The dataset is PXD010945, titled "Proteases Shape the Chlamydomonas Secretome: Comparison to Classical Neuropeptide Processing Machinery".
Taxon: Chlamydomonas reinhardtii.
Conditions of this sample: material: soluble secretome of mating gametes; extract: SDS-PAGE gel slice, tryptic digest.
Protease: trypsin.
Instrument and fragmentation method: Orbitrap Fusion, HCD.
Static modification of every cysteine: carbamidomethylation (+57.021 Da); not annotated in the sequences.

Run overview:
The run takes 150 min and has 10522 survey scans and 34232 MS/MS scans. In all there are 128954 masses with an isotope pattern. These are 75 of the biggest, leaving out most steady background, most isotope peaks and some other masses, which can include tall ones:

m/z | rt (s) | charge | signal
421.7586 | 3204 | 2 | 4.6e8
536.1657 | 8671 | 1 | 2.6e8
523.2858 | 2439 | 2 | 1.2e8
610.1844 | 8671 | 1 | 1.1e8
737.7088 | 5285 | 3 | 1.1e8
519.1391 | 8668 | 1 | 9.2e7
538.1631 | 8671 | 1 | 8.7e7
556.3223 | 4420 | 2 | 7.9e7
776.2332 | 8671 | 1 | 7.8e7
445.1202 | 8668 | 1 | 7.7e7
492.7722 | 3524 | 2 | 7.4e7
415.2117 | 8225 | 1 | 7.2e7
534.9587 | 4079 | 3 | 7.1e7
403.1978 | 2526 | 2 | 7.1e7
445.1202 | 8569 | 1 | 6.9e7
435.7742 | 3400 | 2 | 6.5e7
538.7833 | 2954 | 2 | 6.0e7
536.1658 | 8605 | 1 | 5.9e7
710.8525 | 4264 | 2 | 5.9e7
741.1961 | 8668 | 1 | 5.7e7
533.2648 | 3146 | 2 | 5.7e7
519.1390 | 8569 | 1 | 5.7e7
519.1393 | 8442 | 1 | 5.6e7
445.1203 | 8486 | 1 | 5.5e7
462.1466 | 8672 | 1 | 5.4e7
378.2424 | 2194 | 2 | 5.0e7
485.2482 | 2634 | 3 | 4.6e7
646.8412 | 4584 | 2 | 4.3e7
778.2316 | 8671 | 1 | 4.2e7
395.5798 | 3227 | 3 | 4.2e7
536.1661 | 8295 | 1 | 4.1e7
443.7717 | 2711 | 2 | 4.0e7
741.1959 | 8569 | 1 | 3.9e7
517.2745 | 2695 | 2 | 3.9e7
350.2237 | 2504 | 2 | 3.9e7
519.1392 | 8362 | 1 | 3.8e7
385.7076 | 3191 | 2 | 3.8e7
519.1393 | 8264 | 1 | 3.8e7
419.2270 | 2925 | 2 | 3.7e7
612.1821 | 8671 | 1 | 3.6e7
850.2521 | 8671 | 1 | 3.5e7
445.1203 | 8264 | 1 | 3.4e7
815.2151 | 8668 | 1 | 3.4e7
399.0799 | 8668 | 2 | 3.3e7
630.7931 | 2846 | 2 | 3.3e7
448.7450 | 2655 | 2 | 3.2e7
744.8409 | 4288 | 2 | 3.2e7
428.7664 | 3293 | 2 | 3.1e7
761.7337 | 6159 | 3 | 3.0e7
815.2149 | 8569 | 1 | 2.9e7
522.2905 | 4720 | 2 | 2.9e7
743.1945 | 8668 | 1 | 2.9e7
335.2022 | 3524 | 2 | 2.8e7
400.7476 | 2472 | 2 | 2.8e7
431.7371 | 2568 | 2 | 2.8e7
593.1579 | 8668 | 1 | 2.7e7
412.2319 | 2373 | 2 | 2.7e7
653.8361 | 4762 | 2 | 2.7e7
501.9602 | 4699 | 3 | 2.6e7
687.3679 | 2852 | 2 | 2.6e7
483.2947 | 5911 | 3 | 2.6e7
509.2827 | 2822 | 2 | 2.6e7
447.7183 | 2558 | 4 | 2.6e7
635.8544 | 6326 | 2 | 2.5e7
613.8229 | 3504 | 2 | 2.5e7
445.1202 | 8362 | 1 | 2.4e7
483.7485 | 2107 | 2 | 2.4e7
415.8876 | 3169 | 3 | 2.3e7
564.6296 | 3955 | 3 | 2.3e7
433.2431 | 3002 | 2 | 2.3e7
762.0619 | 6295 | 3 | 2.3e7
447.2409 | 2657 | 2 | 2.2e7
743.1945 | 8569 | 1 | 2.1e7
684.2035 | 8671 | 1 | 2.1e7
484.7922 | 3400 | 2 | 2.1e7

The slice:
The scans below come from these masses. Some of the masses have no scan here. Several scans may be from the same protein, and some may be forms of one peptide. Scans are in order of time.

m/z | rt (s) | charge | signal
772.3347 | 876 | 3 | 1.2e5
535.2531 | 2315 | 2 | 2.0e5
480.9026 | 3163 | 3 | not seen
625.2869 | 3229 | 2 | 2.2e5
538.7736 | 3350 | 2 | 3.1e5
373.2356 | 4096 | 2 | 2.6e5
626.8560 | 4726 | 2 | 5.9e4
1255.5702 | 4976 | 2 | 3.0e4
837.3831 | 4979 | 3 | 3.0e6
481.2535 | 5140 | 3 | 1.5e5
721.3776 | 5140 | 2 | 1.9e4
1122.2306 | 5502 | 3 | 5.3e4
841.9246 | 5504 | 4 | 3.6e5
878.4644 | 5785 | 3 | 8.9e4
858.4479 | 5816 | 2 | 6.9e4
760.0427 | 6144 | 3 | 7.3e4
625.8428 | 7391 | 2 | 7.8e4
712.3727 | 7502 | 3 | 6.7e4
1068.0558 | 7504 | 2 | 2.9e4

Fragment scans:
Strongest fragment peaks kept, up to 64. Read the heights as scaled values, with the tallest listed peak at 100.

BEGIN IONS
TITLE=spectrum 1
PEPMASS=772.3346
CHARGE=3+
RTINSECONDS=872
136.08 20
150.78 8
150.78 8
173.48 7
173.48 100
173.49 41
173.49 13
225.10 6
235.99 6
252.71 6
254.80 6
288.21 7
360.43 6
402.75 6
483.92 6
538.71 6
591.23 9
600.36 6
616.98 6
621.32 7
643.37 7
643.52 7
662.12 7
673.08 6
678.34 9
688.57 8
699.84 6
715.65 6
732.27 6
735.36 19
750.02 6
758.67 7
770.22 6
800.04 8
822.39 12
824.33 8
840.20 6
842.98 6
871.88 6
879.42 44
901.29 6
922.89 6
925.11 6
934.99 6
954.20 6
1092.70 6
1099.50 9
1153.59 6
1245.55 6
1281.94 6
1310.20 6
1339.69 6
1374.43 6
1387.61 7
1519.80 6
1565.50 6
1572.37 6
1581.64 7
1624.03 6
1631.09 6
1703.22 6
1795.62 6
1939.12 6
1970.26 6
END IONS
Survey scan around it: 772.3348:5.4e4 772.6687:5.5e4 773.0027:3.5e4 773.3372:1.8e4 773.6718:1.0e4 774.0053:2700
Peak assignments: no assignments
First choice: not identified

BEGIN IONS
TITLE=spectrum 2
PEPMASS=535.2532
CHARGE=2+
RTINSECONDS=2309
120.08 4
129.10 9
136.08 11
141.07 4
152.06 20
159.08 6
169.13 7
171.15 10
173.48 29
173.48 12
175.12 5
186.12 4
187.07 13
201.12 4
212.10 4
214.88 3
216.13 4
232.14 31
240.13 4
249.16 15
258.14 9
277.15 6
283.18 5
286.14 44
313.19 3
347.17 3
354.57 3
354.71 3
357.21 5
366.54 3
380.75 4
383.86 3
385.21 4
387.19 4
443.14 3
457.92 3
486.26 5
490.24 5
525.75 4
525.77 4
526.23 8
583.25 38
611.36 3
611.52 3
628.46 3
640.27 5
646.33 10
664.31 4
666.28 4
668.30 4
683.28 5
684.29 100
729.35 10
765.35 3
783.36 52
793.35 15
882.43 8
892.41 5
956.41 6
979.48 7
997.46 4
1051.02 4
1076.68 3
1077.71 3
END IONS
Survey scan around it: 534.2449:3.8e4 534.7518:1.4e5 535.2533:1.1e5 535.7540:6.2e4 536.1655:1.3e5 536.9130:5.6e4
Peak assignments: y1 = 175.12 | y5 = 664.31 | y6 = 793.35 | y7 = 956.41 | b2 = 277.15 | y6-CH4SO = 729.35 | y7-CH4SO = 892.41 | a2 = 249.16 | imm. Y = 136.08
First choice: IYEDNM(ox)LR (prob. 90%)

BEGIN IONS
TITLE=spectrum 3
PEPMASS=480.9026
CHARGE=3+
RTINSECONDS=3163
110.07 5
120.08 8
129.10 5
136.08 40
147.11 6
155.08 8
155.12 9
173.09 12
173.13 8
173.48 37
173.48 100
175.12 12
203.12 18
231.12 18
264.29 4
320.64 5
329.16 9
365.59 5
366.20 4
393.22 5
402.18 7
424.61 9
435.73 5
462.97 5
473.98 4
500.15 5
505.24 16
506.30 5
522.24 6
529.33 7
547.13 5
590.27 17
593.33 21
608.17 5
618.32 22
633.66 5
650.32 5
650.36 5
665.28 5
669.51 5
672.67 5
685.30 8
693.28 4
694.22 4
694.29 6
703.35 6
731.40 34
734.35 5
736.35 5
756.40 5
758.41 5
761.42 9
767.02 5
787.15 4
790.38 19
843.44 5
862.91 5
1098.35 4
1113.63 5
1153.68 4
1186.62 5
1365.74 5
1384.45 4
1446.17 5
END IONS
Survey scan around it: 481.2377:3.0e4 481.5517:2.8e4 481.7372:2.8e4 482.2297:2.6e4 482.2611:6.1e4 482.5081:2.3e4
Peak assignments: y1 = 147.11 | y3 = 393.22 | y4 = 506.30 | y5 = 593.33 | y6 = 756.40 | b6 = 522.24 | b7 = 685.30 | y1-H2O = 129.10 | y5-CH4SO = 529.33 | imm. H = 110.07 | imm. Y = 136.08
First choice: AGHAANYYSIM(ox)VK (prob. 99%)

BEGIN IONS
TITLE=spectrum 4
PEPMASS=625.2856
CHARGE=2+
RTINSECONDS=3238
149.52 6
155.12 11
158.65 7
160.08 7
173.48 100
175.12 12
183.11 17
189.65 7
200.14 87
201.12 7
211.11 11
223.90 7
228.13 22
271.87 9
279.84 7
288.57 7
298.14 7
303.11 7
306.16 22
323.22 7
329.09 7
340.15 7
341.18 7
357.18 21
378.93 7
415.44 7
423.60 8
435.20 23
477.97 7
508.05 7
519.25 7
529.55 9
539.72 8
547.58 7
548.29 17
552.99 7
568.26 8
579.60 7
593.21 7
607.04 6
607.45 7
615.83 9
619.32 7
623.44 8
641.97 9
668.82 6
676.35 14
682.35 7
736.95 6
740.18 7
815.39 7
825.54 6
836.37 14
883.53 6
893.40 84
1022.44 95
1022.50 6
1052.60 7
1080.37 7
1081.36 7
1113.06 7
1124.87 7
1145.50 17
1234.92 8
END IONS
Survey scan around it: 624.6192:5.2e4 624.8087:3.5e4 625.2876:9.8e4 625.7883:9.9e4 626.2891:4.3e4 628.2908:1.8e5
Peak assignments: y1 = 175.12 | y2 = 306.16 | y3 = 435.20 | y4 = 548.29 | y5 = 676.35 | y6 = 836.37 | y7 = 893.40 | y8 = 1022.44 | y9++ = 568.26 | b2 = 228.13 | b3 = 357.18 | b2-NH3 = 211.11 | b3-NH3 = 340.15 | a2 = 200.14
First choice: NLEGCQIEMR (prob. 99%)

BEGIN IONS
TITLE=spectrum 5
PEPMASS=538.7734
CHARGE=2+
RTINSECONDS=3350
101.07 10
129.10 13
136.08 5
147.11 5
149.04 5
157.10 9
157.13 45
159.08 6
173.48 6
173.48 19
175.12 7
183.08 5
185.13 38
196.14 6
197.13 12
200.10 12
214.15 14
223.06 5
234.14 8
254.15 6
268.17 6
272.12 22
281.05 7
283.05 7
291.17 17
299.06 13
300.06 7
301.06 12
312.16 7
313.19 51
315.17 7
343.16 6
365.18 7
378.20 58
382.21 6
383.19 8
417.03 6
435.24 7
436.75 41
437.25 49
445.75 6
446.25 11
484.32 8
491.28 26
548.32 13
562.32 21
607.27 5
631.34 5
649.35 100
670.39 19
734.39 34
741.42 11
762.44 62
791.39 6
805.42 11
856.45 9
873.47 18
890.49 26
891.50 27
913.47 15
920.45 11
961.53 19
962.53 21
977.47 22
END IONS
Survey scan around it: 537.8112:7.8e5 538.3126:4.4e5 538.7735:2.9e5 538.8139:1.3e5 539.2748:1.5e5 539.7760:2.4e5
Peak assignments: y1 = 175.12 | y3 = 435.24 | y4 = 548.32 | y6 = 734.39 | y7 = 805.42 | y8 = 920.45 | y9 = 977.47 | b2 = 157.10 | b3 = 272.12 | b4 = 343.16 | y4-CH4SO = 484.32 | y6-CH4SO = 670.39 | y7-CH4SO = 741.42 | y8-CH4SO = 856.45 | y9-CH4SO = 913.47 | a2 = 129.10 | a4 = 315.17
First choice: VGDAGELLM(ox)R (prob. 90%)
Probably co-isolated: LAQLSAISGSK (2+, m/z 537.81): y1 = 147.11 | b2 = 185.13 | y2 = 234.14 | y3 = 291.17 | b3 = 313.19 | y4 = 378.20 | y5 = 491.28 | y6 = 562.32 | y7 = 649.35 | y8 = 762.44 | y9 = 890.49 | y10 = 961.53

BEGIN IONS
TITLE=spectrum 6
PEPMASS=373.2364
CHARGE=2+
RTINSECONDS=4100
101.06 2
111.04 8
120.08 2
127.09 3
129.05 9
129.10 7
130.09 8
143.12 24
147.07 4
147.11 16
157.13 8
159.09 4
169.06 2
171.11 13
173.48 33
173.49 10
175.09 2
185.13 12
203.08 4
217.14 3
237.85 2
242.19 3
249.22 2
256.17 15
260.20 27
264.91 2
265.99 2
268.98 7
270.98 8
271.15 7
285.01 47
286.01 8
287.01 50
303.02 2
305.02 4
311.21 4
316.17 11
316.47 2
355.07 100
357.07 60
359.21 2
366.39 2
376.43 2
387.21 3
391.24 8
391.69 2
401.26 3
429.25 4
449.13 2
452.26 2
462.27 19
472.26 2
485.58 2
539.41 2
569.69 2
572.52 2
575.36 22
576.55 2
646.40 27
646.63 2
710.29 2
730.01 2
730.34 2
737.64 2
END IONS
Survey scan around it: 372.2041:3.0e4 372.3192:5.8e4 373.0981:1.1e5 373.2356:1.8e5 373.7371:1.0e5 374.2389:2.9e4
Peak assignments: y1 = 147.11 | y2 = 260.20 | y3 = 391.24 | y4 = 462.27 | y5 = 575.36 | y6 = 646.40 | b2 = 171.11 | y1-H2O = 129.10 | y1-NH3 = 130.09 | y2-H2O = 242.19 | a2 = 143.12 | internal ALA = 256.17 | internal LAM = 316.17 | internal ALAM = 387.21 | internal LAML = 429.25
First choice: VALAMLK (prob. 99%)

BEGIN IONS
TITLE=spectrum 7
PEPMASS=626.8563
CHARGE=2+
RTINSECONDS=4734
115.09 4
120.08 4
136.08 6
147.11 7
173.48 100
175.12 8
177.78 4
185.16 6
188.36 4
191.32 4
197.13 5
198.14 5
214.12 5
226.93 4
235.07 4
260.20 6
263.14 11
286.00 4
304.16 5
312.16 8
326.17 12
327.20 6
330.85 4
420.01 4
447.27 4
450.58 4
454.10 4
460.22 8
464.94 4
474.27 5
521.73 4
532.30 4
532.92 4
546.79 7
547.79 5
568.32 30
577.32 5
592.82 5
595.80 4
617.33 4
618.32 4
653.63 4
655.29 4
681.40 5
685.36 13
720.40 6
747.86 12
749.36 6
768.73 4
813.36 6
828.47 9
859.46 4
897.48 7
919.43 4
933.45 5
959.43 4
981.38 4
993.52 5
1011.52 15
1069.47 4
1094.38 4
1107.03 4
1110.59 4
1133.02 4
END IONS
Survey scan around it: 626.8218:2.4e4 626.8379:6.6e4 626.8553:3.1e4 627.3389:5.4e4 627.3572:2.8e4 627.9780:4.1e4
Peak assignments: y1 = 175.12 | y6 = 568.32 | y7 = 681.40 | y8 = 828.47 | y11++ = 577.32 | b2 = 197.13 | b3 = 326.17 | imm. F = 120.08
First choice: VPEVFIPPAGAR (prob. 99%)

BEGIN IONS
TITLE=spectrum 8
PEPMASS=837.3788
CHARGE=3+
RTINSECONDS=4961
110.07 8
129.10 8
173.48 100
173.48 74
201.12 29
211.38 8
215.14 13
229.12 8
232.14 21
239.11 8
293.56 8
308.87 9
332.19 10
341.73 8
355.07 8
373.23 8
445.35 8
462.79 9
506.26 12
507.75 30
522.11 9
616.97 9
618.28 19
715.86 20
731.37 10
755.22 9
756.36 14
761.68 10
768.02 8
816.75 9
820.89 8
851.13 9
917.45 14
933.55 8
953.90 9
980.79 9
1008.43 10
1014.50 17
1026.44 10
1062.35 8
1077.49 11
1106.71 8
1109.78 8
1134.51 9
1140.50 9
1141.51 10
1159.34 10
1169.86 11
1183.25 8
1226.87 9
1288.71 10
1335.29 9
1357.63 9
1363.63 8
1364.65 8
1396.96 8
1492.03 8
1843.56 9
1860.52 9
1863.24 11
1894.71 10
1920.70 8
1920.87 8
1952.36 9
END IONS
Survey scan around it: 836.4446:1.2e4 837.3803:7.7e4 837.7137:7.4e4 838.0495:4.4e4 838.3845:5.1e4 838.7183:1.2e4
Peak assignments: y2 = 232.14 | y6 = 618.28 | y7 = 731.37 | y8 = 917.45 | y9 = 1014.50 | y9++ = 507.75 | y12 = 1363.63 | y20++ = 1141.51 | b2 = 229.12 | a2 = 201.12 | imm. H = 110.07
First choice: DIETDSTHTFPDHPWLSSPDGR (prob. 90%)

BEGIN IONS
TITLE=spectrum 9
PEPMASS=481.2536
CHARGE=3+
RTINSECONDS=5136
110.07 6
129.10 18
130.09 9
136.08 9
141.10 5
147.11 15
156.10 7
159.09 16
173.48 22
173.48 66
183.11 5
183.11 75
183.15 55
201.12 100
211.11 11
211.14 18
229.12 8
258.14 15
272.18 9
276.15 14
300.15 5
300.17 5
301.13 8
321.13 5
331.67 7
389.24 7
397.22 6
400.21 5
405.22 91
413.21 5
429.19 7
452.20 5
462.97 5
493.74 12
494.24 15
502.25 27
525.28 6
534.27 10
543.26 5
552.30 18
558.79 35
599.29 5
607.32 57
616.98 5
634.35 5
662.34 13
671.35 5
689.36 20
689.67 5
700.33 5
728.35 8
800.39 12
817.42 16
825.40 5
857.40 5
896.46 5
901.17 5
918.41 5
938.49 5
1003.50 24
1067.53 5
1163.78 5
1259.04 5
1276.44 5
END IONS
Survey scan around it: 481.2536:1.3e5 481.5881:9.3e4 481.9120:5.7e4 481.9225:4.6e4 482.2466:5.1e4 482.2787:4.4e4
Peak assignments: y1 = 147.11 | y2 = 276.15 | y3 = 389.24 | y4 = 552.30 | y5 = 689.36 | y6 = 817.42 | y7 = 1003.50 | y7++ = 502.25 | y8++ = 558.79 | y9++ = 607.32 | y9+++ = 405.22 | b2 = 229.12 | y1-H2O = 129.10 | y1-NH3 = 130.09 | y2-H2O = 258.14 | y5-H2O = 671.35 | y6-NH3 = 800.39 | y6-H2O++ = 400.21 | y7-NH3++ = 493.74 | b2-H2O = 211.11 | a2 = 201.12 | internal PL-CO = 183.15 | internal PL = 211.14 | internal LW-CO = 272.18 | internal LW = 300.17 | internal HY = 301.13 | internal PLW = 397.22 | internal QHY = 429.19 | internal WQH = 452.20 | internal PLWQ = 525.28 | internal HYIE = 543.26 | internal PLWQH = 662.34 | internal PLWQHY = 825.40 | imm. H = 110.07 | imm. Y = 136.08 | imm. W = 159.09 | y7-NH3++ 13C = 494.24
First choice: EVPLWQHYIEK (prob. 99%)

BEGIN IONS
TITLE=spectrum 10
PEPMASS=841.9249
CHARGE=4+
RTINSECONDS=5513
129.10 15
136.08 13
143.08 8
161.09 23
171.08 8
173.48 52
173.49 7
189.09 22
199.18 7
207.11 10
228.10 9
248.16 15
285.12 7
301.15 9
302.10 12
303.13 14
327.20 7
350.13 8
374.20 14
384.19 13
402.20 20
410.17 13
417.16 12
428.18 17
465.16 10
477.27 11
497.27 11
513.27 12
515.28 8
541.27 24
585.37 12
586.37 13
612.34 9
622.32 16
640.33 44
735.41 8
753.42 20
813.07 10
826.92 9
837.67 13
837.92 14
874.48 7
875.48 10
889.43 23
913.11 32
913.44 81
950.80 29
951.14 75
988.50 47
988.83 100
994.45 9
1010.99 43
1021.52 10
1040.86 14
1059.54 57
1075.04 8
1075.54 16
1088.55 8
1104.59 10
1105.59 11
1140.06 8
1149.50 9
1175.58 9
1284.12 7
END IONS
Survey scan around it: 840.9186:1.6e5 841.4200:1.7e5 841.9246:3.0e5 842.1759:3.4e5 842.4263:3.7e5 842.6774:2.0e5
Peak assignments: y2 = 248.16 | y10 = 1149.50 | y19++ = 1010.99 | y20++ = 1075.04 | y25+++ = 889.43 | y26+++ = 913.11 | y27+++ = 950.80 | y28+++ = 988.50 | y29+++ = 1021.52 | y31+++ = 1059.54 | y32+++ = 1088.55 | b2 = 189.09 | b4 = 303.13 | b5 = 402.20 | b6 = 515.28 | y1-H2O = 129.10 | b2-H2O = 171.08 | b3-H2O = 228.10 | b4-H2O = 285.12 | b5-H2O = 384.19 | b6-H2O = 497.27 | a2 = 161.09 | a5 = 374.20 | prec-NH3++++ = 837.67 | internal SGGV = 301.15 | internal KPT = 327.20 | internal ESAE = 417.16 | prec-NH3++++ 13C = 837.92 | y26+++ 13C = 913.44 | y27+++ 13C = 951.14 | y28+++ 13C = 988.83 | y20++ 13C = 1075.54
First choice: TSGGVLLATESAEKPTFGTVVAVGEGREDEETK (prob. 90%)

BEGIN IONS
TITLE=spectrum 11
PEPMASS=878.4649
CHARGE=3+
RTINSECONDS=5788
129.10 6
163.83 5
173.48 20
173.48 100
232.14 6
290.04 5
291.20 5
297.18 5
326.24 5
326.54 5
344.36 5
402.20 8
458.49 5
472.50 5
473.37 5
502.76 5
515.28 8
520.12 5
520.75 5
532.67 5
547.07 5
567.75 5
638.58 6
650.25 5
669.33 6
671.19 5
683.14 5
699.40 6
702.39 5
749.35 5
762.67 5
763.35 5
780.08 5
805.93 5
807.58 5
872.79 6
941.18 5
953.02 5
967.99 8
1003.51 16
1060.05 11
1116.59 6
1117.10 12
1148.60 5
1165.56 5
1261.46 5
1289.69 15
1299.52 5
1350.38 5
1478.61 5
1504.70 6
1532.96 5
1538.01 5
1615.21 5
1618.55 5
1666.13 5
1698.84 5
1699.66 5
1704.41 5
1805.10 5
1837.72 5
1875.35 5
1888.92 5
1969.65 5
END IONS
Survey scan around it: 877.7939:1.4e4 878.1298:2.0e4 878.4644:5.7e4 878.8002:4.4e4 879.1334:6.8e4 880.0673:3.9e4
Peak assignments: y2 = 232.14 | y13 = 1289.69 | y19++ = 967.99 | y20++ = 1003.51 | y21++ = 1060.05 | y22++ = 1116.59 | b5 = 402.20 | b6 = 515.28 | b8 = 699.40 | prec-NH3+++ = 872.79 | y22++ 13C = 1117.10
First choice: TSGGVLLATESAEKPTFGTVVAVGEGR (prob. 60%)

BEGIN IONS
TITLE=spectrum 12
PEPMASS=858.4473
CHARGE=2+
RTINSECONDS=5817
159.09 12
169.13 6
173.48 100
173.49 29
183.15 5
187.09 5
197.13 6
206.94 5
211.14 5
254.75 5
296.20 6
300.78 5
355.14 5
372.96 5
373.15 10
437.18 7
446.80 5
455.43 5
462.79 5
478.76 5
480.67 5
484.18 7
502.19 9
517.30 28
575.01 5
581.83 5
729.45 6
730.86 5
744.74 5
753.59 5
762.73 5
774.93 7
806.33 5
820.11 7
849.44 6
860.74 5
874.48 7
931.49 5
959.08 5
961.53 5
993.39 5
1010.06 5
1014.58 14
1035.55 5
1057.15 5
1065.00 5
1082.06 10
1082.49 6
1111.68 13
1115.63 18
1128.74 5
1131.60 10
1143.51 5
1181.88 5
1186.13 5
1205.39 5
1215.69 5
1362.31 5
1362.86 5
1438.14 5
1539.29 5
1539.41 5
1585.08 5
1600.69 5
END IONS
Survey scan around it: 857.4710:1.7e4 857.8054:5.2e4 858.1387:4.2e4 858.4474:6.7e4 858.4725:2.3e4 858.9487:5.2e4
Peak assignments: y5 = 517.30 | y7 = 729.45 | y10 = 1014.58 | y11 = 1115.63 | b3 = 373.15 | b4 = 502.19 | b3-H2O = 355.14 | b4-H2O = 484.18 | prec-H2O++ = 849.44 | imm. W = 159.09
First choice: EGWEVTGVEIVPTATK (prob. 90%)

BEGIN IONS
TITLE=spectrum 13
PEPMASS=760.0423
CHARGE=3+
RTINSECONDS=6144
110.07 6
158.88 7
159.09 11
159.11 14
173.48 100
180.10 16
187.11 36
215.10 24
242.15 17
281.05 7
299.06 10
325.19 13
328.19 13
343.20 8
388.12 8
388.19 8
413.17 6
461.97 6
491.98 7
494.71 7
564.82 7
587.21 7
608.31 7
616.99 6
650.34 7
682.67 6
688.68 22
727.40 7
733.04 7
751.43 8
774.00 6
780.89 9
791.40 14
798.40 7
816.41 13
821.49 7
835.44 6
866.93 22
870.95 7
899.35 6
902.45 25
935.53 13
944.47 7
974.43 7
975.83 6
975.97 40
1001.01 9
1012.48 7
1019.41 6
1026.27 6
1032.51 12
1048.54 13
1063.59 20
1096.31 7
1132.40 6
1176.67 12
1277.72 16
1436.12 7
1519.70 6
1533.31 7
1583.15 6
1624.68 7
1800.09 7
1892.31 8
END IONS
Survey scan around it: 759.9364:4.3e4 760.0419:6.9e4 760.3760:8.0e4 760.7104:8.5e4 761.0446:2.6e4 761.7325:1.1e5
Peak assignments: y7 = 791.40 | y10 = 1048.54 | y14++ = 780.89 | y15++ = 816.41 | y16++ = 866.93 | y17++ = 902.45 | y18++ = 975.97 | y19++ = 1032.51 | y19+++ = 688.68 | b2 = 215.10 | b3 = 328.19 | y7-CH4SO = 727.40 | a2 = 187.11 | imm. H = 110.07
First choice: DVLM(ox)ATAFDHIGSLPM(ox)ATIDK (prob. 90%)
Probably co-isolated: IQTIQNAYSLLVR (2+, m/z 759.94): b2 = 242.15 | b3 = 343.20 | y7 = 821.49 | y8 = 935.53 | y9 = 1063.59 | y10 = 1176.67 | y11 = 1277.72

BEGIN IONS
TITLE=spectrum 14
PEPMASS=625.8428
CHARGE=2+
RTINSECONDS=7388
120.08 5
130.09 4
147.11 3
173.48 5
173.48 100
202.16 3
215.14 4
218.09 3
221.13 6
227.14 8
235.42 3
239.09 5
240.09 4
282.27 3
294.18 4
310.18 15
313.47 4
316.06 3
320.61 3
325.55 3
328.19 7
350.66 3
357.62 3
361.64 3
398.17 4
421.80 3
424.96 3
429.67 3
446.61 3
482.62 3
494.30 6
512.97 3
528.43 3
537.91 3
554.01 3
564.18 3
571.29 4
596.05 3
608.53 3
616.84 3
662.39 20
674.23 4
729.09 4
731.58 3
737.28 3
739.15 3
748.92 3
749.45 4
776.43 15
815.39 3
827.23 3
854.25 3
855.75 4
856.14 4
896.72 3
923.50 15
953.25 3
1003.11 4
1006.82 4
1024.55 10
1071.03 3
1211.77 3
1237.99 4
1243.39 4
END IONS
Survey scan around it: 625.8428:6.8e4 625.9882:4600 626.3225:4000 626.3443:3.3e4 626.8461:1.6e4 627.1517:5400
Peak assignments: y1 = 147.11 | y8 = 923.50 | y9 = 1024.55 | b2 = 227.14 | b3 = 328.19 | y1-NH3 = 130.09 | b3-H2O = 310.18 | prec-H2O++ = 616.84
First choice: (ac)-ALTM(ox)RSSSLVK (prob. 90%)

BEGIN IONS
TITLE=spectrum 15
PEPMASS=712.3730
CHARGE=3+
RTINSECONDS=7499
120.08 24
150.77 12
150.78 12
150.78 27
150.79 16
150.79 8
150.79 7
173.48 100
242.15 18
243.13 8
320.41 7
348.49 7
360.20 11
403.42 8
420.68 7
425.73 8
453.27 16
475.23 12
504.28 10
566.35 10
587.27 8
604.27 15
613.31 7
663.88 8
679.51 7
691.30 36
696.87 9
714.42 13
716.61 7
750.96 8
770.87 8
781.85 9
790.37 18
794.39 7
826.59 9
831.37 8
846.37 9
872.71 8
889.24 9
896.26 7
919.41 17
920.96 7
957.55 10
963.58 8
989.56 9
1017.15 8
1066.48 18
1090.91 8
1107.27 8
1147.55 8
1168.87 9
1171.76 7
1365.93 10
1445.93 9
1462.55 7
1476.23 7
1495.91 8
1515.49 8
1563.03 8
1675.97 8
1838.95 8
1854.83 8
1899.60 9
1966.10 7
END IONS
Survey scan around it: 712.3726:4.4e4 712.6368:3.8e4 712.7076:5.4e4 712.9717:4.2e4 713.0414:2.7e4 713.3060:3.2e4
Peak assignments: y3 = 360.20 | y4 = 475.23 | y5 = 604.27 | y6 = 691.30 | y7 = 790.37 | y8 = 919.41 | y9 = 1066.48 | b2 = 242.15 | b4 = 504.28 | b6 = 714.42 | internal PIIE = 453.27 | internal PIIEL = 566.35 | imm. F = 120.08
First choice: LQYVPIIELFEVSEDGQR (prob. 99%)

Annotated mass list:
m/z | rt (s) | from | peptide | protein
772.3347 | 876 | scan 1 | unknown | -
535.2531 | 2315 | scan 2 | IYEDNM(ox)LR | RabGAP/TBC protein (A0ABF7PHG5)
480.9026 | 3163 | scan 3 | AGHAANYYSIM(ox)VK | RabGAP/TBC protein (A0ABF7PHG5)
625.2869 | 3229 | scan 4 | NLEGCQIEMR | RabGAP/TBC protein (A0ABF7PHG5)
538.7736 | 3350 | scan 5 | VGDAGELLM(ox)R | RabGAP/TBC protein (A0ABF7PHG5)
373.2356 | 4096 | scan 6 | VALAMLK | RabGAP/TBC protein (A0ABF7PHG5)
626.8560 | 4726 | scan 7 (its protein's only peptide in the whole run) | VPEVFIPPAGAR | tryptophan--tRNA ligase (A0A2K3DSZ3) (rests on one peptide)
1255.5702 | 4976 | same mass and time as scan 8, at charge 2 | DIETDSTHTFPDHPWLSSPDGR | RabGAP/TBC protein (A0ABF7PHG5)
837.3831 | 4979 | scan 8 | DIETDSTHTFPDHPWLSSPDGR | RabGAP/TBC protein (A0ABF7PHG5)
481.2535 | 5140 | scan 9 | EVPLWQHYIEK | RabGAP/TBC protein (A0ABF7PHG5)
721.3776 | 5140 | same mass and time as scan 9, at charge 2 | EVPLWQHYIEK | RabGAP/TBC protein (A0ABF7PHG5)
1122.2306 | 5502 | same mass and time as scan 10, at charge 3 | TSGGVLLATESAEKPTFGTVVAVGEGREDEETK | 20 kDa chaperonin, chloroplastic (A0A2K3DG79)
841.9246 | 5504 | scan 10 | TSGGVLLATESAEKPTFGTVVAVGEGREDEETK | 20 kDa chaperonin, chloroplastic (A0A2K3DG79)
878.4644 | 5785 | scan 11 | TSGGVLLATESAEKPTFGTVVAVGEGR (uncertain) | 20 kDa chaperonin, chloroplastic (A0A2K3DG79), if the peptide is right
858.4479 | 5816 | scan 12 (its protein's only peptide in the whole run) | EGWEVTGVEIVPTATK | Methyltransferase type 11 domain-containing protein (A0A2K3D9A8) (rests on one peptide)
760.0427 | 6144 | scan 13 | DVLM(ox)ATAFDHIGSLPM(ox)ATIDK | RabGAP/TBC protein (A0ABF7PHG5)
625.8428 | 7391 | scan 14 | (ac)-ALTM(ox)RSSSLVK | 20 kDa chaperonin, chloroplastic (A0A2K3DG79)
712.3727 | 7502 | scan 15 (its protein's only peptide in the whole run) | LQYVPIIELFEVSEDGQR | Uncharacterized protein (A0A2K3CRU0) (rests on one peptide)
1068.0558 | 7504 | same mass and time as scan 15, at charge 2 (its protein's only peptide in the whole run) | LQYVPIIELFEVSEDGQR | Uncharacterized protein (A0A2K3CRU0) (rests on one peptide)

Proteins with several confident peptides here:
- Scans 2, 3, 4, 5, 6, 8, 9 and 13: 8 peptides of RabGAP/TBC protein (CHLREDRAFT_195581, A0ABF7PHG5). These scans cover residues 36-46, 84-96, 106-127, 188-197, 260-284 and 296-316 of its 462 residues.
- Scans 10 and 14: 2 peptides of 20 kDa chaperonin, chloroplastic (CHLRE_08g358562v5, A0A2K3DG79). These scans cover residues 2-12 and 141-173 of its 216 residues. Scan 11 may belong here too.